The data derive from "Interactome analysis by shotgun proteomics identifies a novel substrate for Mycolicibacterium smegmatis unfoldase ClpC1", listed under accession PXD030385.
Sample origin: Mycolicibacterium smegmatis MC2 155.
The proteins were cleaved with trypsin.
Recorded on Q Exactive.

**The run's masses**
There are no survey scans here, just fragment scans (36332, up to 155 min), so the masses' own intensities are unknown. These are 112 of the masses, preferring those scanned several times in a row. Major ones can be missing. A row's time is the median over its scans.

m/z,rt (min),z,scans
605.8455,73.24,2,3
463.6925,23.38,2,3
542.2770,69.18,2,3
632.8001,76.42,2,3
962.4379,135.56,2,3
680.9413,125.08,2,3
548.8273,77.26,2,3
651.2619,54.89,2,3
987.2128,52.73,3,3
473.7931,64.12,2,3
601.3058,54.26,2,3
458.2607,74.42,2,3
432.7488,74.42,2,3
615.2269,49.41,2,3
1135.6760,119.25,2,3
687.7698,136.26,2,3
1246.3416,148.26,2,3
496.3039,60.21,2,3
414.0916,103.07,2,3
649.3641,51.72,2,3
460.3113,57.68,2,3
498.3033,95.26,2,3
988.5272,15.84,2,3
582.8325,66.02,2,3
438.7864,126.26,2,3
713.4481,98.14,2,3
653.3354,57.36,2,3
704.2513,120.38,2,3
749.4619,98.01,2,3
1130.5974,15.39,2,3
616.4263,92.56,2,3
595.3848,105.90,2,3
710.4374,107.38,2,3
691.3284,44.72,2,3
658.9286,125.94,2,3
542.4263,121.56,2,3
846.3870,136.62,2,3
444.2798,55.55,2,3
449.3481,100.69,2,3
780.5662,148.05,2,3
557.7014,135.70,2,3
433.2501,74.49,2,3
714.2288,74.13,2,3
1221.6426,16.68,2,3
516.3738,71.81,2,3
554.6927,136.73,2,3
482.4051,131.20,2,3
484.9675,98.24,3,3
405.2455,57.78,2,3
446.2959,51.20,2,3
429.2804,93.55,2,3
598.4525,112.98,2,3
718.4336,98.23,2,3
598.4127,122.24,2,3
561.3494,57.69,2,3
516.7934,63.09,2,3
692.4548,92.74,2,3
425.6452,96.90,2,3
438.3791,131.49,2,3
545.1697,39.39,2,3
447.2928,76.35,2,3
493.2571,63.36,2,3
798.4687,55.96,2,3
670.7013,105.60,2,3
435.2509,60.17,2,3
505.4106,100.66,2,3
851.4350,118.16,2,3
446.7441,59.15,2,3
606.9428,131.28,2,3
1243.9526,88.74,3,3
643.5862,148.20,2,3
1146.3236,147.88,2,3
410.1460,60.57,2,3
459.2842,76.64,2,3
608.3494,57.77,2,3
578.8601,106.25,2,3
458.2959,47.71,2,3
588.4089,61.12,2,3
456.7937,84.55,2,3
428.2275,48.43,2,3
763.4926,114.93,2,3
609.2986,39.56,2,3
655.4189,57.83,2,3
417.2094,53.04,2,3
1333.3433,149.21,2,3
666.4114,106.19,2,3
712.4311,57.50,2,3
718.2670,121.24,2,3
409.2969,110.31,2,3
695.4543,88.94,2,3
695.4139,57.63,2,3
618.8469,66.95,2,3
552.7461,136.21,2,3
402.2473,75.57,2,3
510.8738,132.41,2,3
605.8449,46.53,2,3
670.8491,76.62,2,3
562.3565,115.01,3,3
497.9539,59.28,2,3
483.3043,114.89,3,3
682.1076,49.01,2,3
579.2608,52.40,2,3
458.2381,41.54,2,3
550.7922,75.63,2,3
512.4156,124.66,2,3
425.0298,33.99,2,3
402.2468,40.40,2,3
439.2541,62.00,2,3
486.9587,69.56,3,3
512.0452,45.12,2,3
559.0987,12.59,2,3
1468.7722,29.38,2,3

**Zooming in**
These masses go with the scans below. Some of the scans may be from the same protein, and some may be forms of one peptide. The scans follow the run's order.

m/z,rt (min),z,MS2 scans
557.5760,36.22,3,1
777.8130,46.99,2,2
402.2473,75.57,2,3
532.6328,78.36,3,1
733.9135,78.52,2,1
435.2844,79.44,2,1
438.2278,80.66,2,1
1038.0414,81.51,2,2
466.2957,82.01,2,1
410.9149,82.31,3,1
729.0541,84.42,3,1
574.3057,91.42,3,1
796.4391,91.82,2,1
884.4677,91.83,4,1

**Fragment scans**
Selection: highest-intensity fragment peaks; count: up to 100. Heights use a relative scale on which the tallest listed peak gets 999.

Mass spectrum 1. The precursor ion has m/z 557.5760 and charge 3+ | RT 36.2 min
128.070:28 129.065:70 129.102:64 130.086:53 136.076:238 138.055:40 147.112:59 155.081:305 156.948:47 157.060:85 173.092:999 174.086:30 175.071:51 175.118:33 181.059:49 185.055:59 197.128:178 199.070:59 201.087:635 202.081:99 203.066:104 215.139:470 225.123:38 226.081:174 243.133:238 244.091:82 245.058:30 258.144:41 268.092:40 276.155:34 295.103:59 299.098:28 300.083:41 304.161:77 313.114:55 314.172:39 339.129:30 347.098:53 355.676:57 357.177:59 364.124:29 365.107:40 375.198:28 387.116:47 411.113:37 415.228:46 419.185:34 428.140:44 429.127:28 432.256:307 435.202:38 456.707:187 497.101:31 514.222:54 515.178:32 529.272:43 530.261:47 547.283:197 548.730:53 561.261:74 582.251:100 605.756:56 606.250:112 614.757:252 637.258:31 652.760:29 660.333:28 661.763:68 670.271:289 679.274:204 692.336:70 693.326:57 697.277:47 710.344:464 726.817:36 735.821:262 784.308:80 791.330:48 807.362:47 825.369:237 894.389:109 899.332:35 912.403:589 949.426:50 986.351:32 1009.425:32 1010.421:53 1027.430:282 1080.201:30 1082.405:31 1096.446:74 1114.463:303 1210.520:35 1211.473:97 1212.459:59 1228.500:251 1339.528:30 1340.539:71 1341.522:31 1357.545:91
Proposed peptides:
  AEIENSDSDYDREK: 0.99
Protein: Chaperonin GroEL 2 (groEL2, A0QQU5)
Peak annotations: 129.102 = y1-H2O; 130.086 = y1-NH3; 136.076 = imm Y; 147.112 = y1; 173.092 = a2; 174.086 = NS-CO internal; 175.071 = SD-CO internal; 185.055 = SD-H2O internal; 201.087 = b2; 202.081 = NS internal; 203.066 = SD internal; 215.139 = EI-CO internal; 225.123 = EI-H2O internal; 226.081 = EN-H2O internal; 243.133 = EI internal; 244.091 = EN internal; 258.144 = y2-H2O; 276.155 = y2; 314.172 = b3; 355.676 = y5²⁺; 357.177 = IEN internal; 415.228 = y3-NH3; 432.256 = y3; 456.707 = y7²⁺; 514.222 = y8²⁺; 529.272 = y4-H2O; 530.261 = y4-NH3; 547.283 = y4; 548.730 = y9-H2O²⁺; 605.756 = y10-H2O²⁺; 606.250 = y10-NH3²⁺; 614.757 = y10²⁺; 670.271 = y11-H2O²⁺; 679.274 = y11²⁺; 692.336 = y5-H2O; 693.326 = y5-NH3; 710.344 = y5; 726.817 = y12-H2O²⁺; 735.821 = y12²⁺; 791.330 = y13-H2O²⁺; 807.362 = y6-H2O; 825.369 = y6; 894.389 = y7-H2O; 912.403 = y7; 1009.425 = y8-H2O; 1027.430 = y8; 1096.446 = y9-H2O; 1114.463 = y9; 1211.473 = y10-NH3; 1228.500 = y10; 1339.528 = y11-H2O; 1357.545 = y11

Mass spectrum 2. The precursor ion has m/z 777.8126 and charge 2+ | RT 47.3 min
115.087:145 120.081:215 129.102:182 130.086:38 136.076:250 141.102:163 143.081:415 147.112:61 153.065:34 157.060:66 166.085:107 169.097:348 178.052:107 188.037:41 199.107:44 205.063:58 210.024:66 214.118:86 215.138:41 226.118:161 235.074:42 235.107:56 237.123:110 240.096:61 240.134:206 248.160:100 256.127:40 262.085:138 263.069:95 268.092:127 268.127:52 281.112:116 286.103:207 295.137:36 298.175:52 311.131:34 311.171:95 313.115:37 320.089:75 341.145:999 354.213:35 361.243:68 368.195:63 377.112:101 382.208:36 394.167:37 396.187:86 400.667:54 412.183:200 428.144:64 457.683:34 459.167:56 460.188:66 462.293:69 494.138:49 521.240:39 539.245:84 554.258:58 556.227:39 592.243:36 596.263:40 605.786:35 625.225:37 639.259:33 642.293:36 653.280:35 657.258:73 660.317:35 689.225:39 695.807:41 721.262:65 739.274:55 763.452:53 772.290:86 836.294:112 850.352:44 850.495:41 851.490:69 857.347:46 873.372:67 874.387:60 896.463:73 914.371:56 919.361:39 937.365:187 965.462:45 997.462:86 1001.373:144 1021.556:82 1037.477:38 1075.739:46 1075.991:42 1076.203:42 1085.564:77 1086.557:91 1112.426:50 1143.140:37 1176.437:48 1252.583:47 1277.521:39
Proposed peptides:
  AAAPAGDPTGGM[+15.9949]GGM[+15.9949]DF: 0.99
Protein: Chaperonin GroEL 2 (groEL2, A0QQU5)
Peak annotations: 115.087 = a2; 120.081 = imm F; 143.081 = b2; 166.085 = y1; 214.118 = b3; 281.112 = y2; 311.171 = b4; 354.213 = a5; 382.208 = b5; 428.144 = y3; 554.258 = b7; 625.225 = y6-CH4SO; 689.225 = y6; 739.274 = y8-CH4SO; 937.365 = y10-CH4SO; 1001.373 = y10

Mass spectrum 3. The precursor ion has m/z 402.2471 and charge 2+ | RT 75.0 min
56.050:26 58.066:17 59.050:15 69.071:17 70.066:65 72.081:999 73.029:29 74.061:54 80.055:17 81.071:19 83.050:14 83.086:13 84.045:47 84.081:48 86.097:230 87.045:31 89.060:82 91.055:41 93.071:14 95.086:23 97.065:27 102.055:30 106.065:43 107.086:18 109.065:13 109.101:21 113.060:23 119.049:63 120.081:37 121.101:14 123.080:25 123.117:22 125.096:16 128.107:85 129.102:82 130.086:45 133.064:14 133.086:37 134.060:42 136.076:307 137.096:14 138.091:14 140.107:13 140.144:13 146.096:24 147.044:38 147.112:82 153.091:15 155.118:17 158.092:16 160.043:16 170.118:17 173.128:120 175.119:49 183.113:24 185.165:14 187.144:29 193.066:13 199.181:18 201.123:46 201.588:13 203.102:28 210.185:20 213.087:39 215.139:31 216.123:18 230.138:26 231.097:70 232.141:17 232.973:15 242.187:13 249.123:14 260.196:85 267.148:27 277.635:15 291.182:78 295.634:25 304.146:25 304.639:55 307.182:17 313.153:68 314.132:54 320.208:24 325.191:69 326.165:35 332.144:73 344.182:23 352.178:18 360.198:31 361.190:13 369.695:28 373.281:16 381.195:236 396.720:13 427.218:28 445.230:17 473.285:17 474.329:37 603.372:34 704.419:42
Proposed peptides:
  VTETLLK: 0.99
Protein: Chaperonin GroEL 2 (groEL2, A0QQU5)
Peak annotations: 72.081 = imm V; 74.061 = imm T; 84.045 = imm E-H2O; 84.081 = imm K-NH3; 86.097 = imm L/I; 102.055 = imm E; 129.102 = y1-H2O; 130.086 = y1-NH3; 147.112 = y1; 173.128 = a2; 183.113 = b2-H2O; 201.123 = b2; 242.187 = y2-H2O; 260.196 = y2; 314.132 = TET-H2O internal; 332.144 = TET internal; 344.182 = ETL internal; 373.281 = y3; 445.230 = TETL internal; 474.329 = y4; 603.372 = y5; 704.419 = y6

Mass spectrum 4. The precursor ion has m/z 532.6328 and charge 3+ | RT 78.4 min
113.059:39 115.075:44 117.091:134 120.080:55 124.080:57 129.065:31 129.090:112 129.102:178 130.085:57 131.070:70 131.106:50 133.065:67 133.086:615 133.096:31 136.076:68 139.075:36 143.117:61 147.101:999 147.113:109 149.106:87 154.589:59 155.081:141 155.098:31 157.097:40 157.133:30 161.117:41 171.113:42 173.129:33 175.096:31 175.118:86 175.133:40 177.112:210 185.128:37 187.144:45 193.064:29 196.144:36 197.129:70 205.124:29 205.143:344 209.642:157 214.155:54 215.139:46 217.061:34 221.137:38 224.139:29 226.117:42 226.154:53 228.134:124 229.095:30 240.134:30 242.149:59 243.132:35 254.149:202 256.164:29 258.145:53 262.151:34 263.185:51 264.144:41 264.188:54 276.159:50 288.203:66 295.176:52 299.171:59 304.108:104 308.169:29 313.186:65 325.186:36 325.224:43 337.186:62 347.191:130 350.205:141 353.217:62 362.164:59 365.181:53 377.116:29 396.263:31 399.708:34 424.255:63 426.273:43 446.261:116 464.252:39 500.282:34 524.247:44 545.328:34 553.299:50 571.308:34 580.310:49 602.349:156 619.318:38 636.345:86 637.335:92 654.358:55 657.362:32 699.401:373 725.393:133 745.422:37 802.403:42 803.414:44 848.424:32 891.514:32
Proposed peptides:
  QIALNGGLEPGVVAEK via the M+1 peak: 0.99
Protein: Chaperonin GroEL 2 (groEL2, A0QQU5)
Peak annotations: 129.102 = y1-H2O; 130.085 = y1-NH3; 147.113 = y1; 214.155 = a2; 224.139 = b2-H2O; 228.134 = GGL internal; 229.095 = NGG internal; 242.149 = b2; 254.149 = PGV internal; 256.164 = GVV internal; 258.145 = y2-H2O; 276.159 = y2; 295.176 = b3-H2O; 299.171 = ALN internal; 313.186 = b3; 347.191 = y3; 350.205 = y7²⁺; 353.217 = PGVV internal; 424.255 = PGVVA internal; 426.273 = b4; 446.261 = y4; 545.328 = y5; 553.299 = PGVVAE internal; 580.310 = b6-NH3; 602.349 = y6; 636.345 = b7-H2O; 637.335 = b7-NH3; 654.358 = b7; 699.401 = y7; 725.393 = y15-NH3²⁺

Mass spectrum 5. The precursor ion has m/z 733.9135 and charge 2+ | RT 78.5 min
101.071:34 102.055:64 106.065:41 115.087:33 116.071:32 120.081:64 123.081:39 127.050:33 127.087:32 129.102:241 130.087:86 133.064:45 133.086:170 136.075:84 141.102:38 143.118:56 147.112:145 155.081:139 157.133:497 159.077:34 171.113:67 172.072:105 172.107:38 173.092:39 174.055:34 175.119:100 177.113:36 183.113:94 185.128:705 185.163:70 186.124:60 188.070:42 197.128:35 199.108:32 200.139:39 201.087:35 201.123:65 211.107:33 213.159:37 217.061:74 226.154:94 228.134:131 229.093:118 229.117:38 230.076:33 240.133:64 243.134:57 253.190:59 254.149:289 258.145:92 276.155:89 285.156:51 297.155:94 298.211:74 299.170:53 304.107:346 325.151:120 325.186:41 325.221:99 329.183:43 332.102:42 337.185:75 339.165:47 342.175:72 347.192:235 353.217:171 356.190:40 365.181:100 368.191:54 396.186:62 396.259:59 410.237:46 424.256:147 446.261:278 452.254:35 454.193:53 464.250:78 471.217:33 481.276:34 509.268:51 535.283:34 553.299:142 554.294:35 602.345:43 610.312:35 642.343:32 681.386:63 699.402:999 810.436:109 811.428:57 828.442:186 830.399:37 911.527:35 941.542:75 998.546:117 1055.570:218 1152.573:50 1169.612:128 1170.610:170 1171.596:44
Proposed peptides:
  IALNGGLEPGVVAEK: 0.99
Protein: Chaperonin GroEL 2 (groEL2, A0QQU5)
Peak annotations: 102.055 = imm E; 127.087 = PG-CO internal; 129.102 = y1-H2O; 130.087 = y1-NH3; 143.118 = GL-CO internal; 147.112 = y1; 155.081 = PG internal; 157.133 = a2; 171.113 = GL internal; 172.072 = NG internal; 173.092 = AE-CO internal; 185.128 = b2; 200.139 = LN-CO internal; 201.087 = AE internal; 228.134 = LN internal; 229.093 = NGG internal; 243.134 = LE internal; 254.149 = PGV internal; 258.145 = y2-H2O; 276.155 = y2; 285.156 = LNG internal; 298.211 = b3; 299.170 = ALN internal; 329.183 = y3-H2O; 342.175 = LNGG internal; 347.192 = y3; 353.217 = PGVV internal; 356.190 = ALNG internal; 424.256 = PGVVA internal; 446.261 = y4; 452.254 = b5-NH3; 509.268 = b6-NH3; 553.299 = PGVVAE internal; 602.345 = y6; 681.386 = y7-H2O; 699.402 = y7; 810.436 = y8-H2O; 828.442 = y8; 998.546 = y10; 1055.570 = y11; 1169.612 = y12; 1170.610 = y12 isotope

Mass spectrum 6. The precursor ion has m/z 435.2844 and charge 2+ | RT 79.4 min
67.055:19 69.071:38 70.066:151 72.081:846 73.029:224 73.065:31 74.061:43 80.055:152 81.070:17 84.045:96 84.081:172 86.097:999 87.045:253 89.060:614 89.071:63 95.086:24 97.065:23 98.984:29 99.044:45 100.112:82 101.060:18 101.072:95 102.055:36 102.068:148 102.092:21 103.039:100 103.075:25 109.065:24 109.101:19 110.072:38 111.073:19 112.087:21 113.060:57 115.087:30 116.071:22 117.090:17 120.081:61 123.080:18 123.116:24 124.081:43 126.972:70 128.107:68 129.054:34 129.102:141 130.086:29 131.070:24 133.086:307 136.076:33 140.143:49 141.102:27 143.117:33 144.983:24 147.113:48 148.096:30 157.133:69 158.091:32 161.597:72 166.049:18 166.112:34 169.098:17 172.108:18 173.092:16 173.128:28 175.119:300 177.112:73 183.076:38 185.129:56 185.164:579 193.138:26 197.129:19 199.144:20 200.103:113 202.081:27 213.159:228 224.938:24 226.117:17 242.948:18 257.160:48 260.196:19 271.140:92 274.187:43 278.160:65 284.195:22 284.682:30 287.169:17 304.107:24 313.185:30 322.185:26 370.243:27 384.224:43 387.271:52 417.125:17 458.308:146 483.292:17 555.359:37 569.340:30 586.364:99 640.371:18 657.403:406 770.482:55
Proposed peptides:
  VLAQALVR: 0.90
Protein: Chaperonin GroEL 2 (groEL2, A0QQU5) (or a close relative)
Peak annotations: 72.081 = imm V; 84.045 = imm Q-NH3; 86.097 = imm L/I; 101.072 = imm Q; 112.087 = imm R-NH3; 157.133 = LA-CO internal; 158.091 = y1-NH3; 172.108 = AQ-CO internal; 175.119 = y1; 185.129 = LA internal; 185.164 = a2; 200.103 = AQ internal; 213.159 = b2; 257.160 = y2-NH3; 271.140 = AQA internal; 274.187 = y2; 284.195 = b3; 313.185 = LAQ internal; 370.243 = y3-NH3; 384.224 = LAQA internal; 387.271 = y3; 458.308 = y4; 483.292 = b5; 569.340 = y5-NH3; 586.364 = y5; 640.371 = y6-NH3; 657.403 = y6; 770.482 = y7

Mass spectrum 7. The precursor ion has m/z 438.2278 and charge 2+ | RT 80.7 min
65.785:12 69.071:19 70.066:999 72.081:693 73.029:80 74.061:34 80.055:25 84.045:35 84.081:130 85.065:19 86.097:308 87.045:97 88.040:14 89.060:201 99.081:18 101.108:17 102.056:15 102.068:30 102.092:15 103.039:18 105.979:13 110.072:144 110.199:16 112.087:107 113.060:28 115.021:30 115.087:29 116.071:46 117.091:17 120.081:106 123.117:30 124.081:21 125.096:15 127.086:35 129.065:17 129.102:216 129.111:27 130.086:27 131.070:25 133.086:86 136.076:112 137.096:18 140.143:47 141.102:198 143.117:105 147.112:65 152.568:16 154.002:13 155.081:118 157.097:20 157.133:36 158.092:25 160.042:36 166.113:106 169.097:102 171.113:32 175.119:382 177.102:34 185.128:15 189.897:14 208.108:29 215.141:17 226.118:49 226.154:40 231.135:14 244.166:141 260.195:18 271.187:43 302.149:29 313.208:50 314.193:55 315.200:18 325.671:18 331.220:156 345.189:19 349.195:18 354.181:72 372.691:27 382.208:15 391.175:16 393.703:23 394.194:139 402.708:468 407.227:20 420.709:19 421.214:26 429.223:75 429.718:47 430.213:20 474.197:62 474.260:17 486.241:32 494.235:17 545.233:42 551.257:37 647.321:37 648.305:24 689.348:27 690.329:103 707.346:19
Proposed peptides:
  APGFGDRR: 0.99
Protein: Chaperonin GroEL 2 (groEL2, A0QQU5)
Peak annotations: 70.066 = imm P; 88.040 = imm D; 112.087 = imm R-NH3; 120.081 = imm F; 127.086 = PG-CO internal; 141.102 = a2; 155.081 = PG internal; 158.092 = y1-NH3; 169.097 = b2; 175.119 = y1; 208.108 = b3-H2O; 226.118 = b3; 302.149 = PGF internal; 313.208 = y2-H2O; 314.193 = y2-NH3; 325.671 = y5²⁺; 331.220 = y2; 354.181 = y6²⁺; 393.703 = y7-H2O²⁺; 394.194 = y7-NH3²⁺; 402.708 = y7²⁺; 429.223 = precursor-H2O²⁺; 429.718 = precursor-NH3²⁺; 430.213 = b5; 474.197 = PGFGD internal; 486.241 = y4-NH3; 545.233 = b6; 689.348 = y6-H2O; 690.329 = y6-NH3; 707.346 = y6

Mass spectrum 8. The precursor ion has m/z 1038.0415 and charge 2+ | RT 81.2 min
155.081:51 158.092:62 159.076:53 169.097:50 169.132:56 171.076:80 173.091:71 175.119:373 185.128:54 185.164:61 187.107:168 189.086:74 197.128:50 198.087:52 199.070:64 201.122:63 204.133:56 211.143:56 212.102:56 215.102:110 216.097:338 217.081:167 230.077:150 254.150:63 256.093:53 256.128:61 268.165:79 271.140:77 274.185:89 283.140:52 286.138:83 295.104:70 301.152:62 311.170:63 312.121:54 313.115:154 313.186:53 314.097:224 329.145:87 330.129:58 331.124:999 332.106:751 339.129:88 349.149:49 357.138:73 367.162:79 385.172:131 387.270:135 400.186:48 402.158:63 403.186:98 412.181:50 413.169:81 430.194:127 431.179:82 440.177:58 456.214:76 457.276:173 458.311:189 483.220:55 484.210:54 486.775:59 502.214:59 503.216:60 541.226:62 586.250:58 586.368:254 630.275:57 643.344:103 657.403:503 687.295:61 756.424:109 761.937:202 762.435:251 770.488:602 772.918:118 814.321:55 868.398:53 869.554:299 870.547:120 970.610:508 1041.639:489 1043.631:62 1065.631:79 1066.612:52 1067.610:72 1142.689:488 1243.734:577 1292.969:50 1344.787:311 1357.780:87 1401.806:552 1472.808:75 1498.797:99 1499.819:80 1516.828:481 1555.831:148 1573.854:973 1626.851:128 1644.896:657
Proposed peptides:
  TNDVAGDGTTTATVLAQALVR via the M+1 peak: 0.85
Protein: Chaperonin GroEL 1 (groEL1, A0QSS4)
Peak annotations: 155.081 = TA-H2O internal; 158.092 = y1-NH3; 159.076 = GT internal; 173.091 = TA internal; 175.119 = y1; 185.128 = LA internal; 187.107 = DV-CO internal; 198.087 = b2-H2O; 199.070 = b2-NH3; 201.122 = TV internal; 215.102 = DV internal; 216.097 = b2; 230.077 = ND internal; 271.140 = AQA internal; 274.185 = y2; 286.138 = DVA internal; 313.115 = b3-H2O; 313.186 = LAQ internal; 314.097 = b3-NH3; 329.145 = NDV internal; 331.124 = b3; 387.270 = y3; 400.186 = NDVA internal; 412.181 = b4-H2O; 413.169 = b4-NH3; 430.194 = b4; 458.311 = y4; 483.220 = b5-H2O; 484.210 = b5-NH3; 541.226 = b6-NH3; 586.368 = y5; 657.403 = y6; 770.488 = y7; 814.321 = b9-NH3; 869.554 = y8; 970.610 = y9; 1041.639 = y10; 1142.689 = y11; 1243.734 = y12; 1344.787 = y13; 1401.806 = y14; 1499.819 = y15-NH3; 1516.828 = y15; 1555.831 = y16-H2O; 1573.854 = y16; 1644.896 = y17

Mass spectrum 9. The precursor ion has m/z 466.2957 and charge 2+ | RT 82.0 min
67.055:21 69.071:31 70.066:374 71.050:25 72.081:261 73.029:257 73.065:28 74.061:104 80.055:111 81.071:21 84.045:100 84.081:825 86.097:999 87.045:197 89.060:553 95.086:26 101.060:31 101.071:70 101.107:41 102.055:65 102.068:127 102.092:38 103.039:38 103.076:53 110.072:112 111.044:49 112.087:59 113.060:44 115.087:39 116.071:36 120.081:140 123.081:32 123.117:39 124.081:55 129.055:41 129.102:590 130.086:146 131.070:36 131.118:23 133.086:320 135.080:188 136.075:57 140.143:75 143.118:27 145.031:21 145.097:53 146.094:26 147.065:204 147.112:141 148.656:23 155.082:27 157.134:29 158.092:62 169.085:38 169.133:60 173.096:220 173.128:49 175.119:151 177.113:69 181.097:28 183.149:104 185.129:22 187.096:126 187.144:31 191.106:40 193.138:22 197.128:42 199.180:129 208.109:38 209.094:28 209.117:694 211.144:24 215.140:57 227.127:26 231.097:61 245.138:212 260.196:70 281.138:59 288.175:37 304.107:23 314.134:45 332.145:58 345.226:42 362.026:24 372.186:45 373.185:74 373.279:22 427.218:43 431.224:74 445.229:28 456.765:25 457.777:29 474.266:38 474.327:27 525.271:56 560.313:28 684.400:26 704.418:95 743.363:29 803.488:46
Against scan 3, this peptide measures about 128.10 Da heavier. Recurring here: that scan's y1, y2, y3, y4 and y6.
Proposed peptides:
  KVTETLLK: 0.85
Protein: Chaperonin GroEL 2 (groEL2, A0QQU5)
Peak annotations: 72.081 = imm V; 74.061 = imm T; 84.045 = imm E-H2O; 84.081 = imm K-NH3; 86.097 = imm L/I; 101.107 = a1; 102.055 = imm E; 129.102 = y1-H2O; 130.086 = y1-NH3; 147.112 = y1; 211.144 = b2-NH3; 260.196 = y2; 373.279 = y3; 457.777 = precursor-NH3²⁺; 474.327 = y4; 704.418 = y6; 803.488 = y7

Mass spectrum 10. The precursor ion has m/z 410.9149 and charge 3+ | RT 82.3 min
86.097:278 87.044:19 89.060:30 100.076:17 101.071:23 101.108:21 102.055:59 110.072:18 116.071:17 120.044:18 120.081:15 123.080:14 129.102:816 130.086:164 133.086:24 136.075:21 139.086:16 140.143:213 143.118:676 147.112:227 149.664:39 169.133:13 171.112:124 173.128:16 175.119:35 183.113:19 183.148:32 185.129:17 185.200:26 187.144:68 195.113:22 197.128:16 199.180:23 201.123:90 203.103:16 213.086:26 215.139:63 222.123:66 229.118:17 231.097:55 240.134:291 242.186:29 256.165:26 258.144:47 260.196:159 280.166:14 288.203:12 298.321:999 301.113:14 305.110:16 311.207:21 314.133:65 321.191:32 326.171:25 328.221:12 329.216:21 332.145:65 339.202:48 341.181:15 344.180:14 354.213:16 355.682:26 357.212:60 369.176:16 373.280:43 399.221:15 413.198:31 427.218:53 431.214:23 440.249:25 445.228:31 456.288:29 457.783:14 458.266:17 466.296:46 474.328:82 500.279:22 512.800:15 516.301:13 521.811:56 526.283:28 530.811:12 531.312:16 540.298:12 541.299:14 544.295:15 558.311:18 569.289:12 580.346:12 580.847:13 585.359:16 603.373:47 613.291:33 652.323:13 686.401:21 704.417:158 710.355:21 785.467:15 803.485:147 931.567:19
Compared with scan 9, this peptide measures about 299.15 Da heavier. Shared peaks include that scan's y1, y2, y3, y4, y6 and y7.
Proposed peptides:
  AVEKVTETLLK: 0.99
Protein: Chaperonin GroEL 2 (groEL2, A0QQU5)
Peak annotations: 86.097 = imm L/I; 101.108 = imm K; 102.055 = imm E; 129.102 = y1-H2O; 130.086 = y1-NH3; 143.118 = a2; 147.112 = y1; 171.112 = b2; 187.144 = y3²⁺; 242.186 = y2-H2O; 260.196 = y2; 311.207 = KVT-H2O internal; 314.133 = TET-H2O internal; 326.171 = ETL-H2O internal; 328.221 = TLL internal; 329.216 = KVT internal; 332.145 = TET internal; 339.202 = VEK-H2O internal; 344.180 = ETL internal; 354.213 = y9³⁺; 357.212 = VEK internal; 373.280 = y3; 431.214 = VTET internal; 445.228 = TETL internal; 457.783 = y8-NH3²⁺; 466.296 = y8²⁺; 474.328 = y4; 521.811 = y9-H2O²⁺; 530.811 = y9²⁺; 531.312 = y9²⁺ isotope; 580.346 = y10²⁺; 580.847 = y10²⁺ isotope; 585.359 = y5-H2O; 603.373 = y5; 686.401 = y6-H2O; 704.417 = y6; 803.485 = y7

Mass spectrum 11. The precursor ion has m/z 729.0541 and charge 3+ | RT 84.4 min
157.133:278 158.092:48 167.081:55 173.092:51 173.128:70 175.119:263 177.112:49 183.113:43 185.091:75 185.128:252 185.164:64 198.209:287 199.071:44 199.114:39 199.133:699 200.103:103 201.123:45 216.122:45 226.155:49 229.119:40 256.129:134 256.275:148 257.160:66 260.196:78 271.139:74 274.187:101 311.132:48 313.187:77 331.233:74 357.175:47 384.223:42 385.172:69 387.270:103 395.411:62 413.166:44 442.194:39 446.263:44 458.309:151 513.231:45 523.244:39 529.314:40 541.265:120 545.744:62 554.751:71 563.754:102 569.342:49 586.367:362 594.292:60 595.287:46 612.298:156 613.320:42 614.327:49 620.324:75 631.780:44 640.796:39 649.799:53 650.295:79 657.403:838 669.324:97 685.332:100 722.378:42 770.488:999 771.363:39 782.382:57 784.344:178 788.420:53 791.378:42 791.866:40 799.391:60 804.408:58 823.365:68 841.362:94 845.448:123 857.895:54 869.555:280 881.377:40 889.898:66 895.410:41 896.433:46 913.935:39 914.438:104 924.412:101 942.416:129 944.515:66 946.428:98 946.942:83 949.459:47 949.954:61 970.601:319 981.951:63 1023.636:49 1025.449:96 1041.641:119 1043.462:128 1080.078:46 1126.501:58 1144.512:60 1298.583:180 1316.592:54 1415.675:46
Proposed peptides:
  KTDD[-18.0106]VAGDGTTTATVLAQALVR: 0.40
  KTD[-18.0106]DVAGDGTTTATVLAQALVR: 0.40
  KT[-18.0106]DDVAGDGTTTATVLAQALVR: 0.05
Localization is not certain.
Protein: Chaperonin GroEL 2 (groEL2, A0QQU5)
Peak annotations, taking the likeliest candidate: 157.133 = LA-CO internal; 158.092 = y1-NH3; 173.092 = b3²⁺; 173.128 = TV-CO internal; 175.119 = y1; 183.113 = TV-H2O internal; 185.128 = LA internal; 200.103 = AQ internal; 201.123 = TV internal; 257.160 = y2-NH3; 271.139 = AQA internal; 274.187 = y2; 313.187 = LAQ internal; 384.223 = LAQA internal; 387.270 = y3; 413.166 = TDD[-18.0106]V internal; 442.194 = b4; 458.309 = y4; 513.231 = b11-H2O²⁺; 541.265 = b5; 563.754 = b12-H2O²⁺; 569.342 = y5-NH3; 586.367 = y5; 594.292 = b6-H2O; 612.298 = b6; 614.327 = y19³⁺; 649.799 = b14-H2O²⁺; 650.295 = b14-H2O²⁺ isotope; 657.403 = y6; 669.324 = b7; 770.488 = y7; 784.344 = b8; 823.365 = b9-H2O; 841.362 = b9; 869.555 = y8; 924.412 = b10-H2O; 942.416 = b10; 970.601 = y9; 1023.636 = y10-H2O; 1025.449 = b11-H2O; 1041.641 = y10; 1043.462 = b11; 1126.501 = b12-H2O; 1144.512 = b12; 1298.583 = b14-H2O; 1316.592 = b14; 1415.675 = b15

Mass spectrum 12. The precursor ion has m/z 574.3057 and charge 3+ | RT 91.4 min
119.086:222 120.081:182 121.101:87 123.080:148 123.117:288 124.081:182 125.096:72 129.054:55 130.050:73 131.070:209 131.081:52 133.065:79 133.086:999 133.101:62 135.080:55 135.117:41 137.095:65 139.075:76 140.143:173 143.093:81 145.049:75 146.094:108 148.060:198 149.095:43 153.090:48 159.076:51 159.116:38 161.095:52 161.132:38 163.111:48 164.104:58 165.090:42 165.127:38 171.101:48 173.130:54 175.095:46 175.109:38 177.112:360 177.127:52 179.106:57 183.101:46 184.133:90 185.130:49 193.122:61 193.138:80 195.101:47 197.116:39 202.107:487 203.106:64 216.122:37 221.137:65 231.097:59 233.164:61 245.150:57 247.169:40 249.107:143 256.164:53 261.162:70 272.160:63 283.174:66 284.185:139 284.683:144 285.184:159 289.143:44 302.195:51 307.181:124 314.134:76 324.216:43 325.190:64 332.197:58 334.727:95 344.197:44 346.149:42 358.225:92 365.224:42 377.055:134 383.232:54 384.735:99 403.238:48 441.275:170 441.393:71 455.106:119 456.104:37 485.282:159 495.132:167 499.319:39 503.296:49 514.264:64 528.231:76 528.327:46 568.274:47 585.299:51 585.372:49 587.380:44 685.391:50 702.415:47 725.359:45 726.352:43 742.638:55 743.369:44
Proposed peptides:
  SALQNAASIAALFLTTE: 0.80
Protein: Chaperonin GroEL 2 (groEL2, A0QQU5), if the peptide is right
Peak annotations: 120.081 = imm F; 130.050 = y1-H2O; 131.081 = a2; 148.060 = y1; 159.076 = b2; 231.097 = y2-H2O; 249.107 = y2; 272.160 = b3; 514.264 = b5; 568.274 = b6-NH3; 585.299 = b6; 725.359 = b8-H2O; 743.369 = b8

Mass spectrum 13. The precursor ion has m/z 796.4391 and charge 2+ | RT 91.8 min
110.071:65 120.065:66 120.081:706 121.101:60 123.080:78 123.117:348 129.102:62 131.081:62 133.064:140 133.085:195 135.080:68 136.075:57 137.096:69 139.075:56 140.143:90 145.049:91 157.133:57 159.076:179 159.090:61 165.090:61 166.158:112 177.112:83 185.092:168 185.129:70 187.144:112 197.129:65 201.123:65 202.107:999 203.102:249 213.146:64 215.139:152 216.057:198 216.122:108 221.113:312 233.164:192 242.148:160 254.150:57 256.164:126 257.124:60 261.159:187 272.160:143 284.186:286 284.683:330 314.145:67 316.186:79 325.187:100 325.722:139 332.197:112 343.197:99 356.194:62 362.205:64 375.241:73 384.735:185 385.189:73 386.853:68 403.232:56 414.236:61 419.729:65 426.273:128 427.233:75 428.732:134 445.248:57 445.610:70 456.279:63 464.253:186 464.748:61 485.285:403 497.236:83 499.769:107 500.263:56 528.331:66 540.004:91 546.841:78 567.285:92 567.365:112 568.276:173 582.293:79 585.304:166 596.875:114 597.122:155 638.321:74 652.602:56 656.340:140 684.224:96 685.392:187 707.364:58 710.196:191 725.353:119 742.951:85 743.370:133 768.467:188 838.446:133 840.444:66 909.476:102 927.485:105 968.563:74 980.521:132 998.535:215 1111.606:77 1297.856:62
Proposed peptides:
  SALQNAASIAALFLTT: 0.99
Protein: Chaperonin GroEL 2 (groEL2, A0QQU5)
Peak annotations: 120.065 = y1; 120.081 = imm F; 131.081 = a2; 159.076 = b2; 203.102 = y2-H2O; 221.113 = y2; 254.150 = b3-H2O; 256.164 = IAA internal; 257.124 = NAA internal; 272.160 = b3; 314.145 = QNA internal; 316.186 = y3-H2O; 332.197 = ALF internal; 343.197 = AASI internal; 356.194 = LQN internal; 362.205 = FLT internal; 403.232 = AALF internal; 427.233 = ALQN internal; 497.236 = b5-NH3; 567.285 = b6-H2O; 568.276 = b6-NH3; 585.304 = b6; 638.321 = b7-H2O; 656.340 = b7; 725.353 = b8-H2O; 743.370 = b8; 838.446 = b9-H2O; 909.476 = b10-H2O; 927.485 = b10; 980.521 = b11-H2O; 998.535 = b11; 1111.606 = b12

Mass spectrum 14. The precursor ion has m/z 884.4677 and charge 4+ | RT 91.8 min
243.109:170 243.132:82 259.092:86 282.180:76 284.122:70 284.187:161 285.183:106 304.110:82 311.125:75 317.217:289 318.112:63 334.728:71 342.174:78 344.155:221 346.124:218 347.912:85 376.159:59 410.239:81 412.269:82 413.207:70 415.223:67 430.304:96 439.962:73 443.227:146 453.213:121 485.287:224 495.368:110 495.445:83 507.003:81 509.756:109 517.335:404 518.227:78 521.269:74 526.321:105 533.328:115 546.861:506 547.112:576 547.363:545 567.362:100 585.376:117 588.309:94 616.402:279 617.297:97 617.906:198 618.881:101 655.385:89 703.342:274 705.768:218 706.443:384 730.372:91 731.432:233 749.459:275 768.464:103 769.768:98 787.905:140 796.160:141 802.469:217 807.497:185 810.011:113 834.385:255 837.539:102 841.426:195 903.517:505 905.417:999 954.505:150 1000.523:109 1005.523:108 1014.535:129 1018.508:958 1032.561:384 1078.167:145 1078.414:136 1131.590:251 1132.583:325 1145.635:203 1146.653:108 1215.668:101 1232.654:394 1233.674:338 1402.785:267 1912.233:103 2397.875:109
Proposed peptides:
  KAM[+15.9949]LQDMAILTGGQVISEEVGLSLETADVSLLGK via the M+2 peak: 0.90
  KAM[+15.9949]LQDMAILTGGQ[+0.9840]VISEEVGLSLETADVSLLGK via the M+1 peak: 0.10
The 1 Da shift has two readings: isotope or deamidation.
Protein: Chaperonin GroEL 2 (groEL2, A0QQU5)
Peak annotations, taking the likeliest candidate: 243.109 = GGQ internal; 243.132 = LE internal; 259.092 = EE internal; 317.217 = y3; 318.112 = DMA internal; 344.155 = TGGQ internal; 346.124 = SEE internal; 430.304 = y4; 443.227 = b4-NH3; 453.213 = b8²⁺; 509.756 = b9²⁺; 517.335 = y5; 588.309 = b5; 616.402 = y6; 703.342 = b6; 731.432 = y7; 802.469 = y8; 834.385 = b7; 841.426 = b8-CH4SO; 903.517 = y9; 905.417 = b8; 954.505 = b9-CH4SO; 1014.535 = y10-H2O; 1018.508 = b9; 1032.561 = y10; 1131.590 = b10; 1145.635 = y11; 1215.668 = y12-NH3; 1232.654 = b11; 1402.785 = y14

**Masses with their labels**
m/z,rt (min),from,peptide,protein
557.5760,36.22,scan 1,AEIENSDSDYDREK,groEL2
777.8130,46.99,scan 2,AAAPAGDPTGGM[+15.9949]GGM[+15.9949]DF,groEL2
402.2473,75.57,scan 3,VTETLLK,groEL2
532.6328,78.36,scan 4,QIALNGGLEPGVVAEK via the M+1 peak,groEL2
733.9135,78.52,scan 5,IALNGGLEPGVVAEK,groEL2
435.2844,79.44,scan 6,VLAQALVR,groEL2 (or a close relative)
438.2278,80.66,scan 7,APGFGDRR,groEL2
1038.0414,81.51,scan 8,TNDVAGDGTTTATVLAQALVR via the M+1 peak,groEL1
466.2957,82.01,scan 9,KVTETLLK,groEL2
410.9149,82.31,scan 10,AVEKVTETLLK,groEL2
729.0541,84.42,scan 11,KTDD[-18.0106]VAGDGTTTATVLAQALVR (site uncertain),groEL2
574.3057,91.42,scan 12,SALQNAASIAALFLTTE (uncertain),"groEL2, if the peptide is right"
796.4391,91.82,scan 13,SALQNAASIAALFLTT,groEL2
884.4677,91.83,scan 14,KAM[+15.9949]LQDMAILTGGQVISEEVGLSLETADVSLLGK via the M+2 peak,groEL2

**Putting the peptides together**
- Scans 1, 2, 3, 4, 5, 6, 7, 9, 10, 11, 13 and 14: 12 peptides of Chaperonin GroEL 2 (groEL2, A0QQU5). These scans cover residues 79-100, 122-132, 276-317, 349-362, 450-465, 499-514 and 525-541 of its 541 residues. 1 of the peptides could also come from a close relative. Scan 12 may belong here too.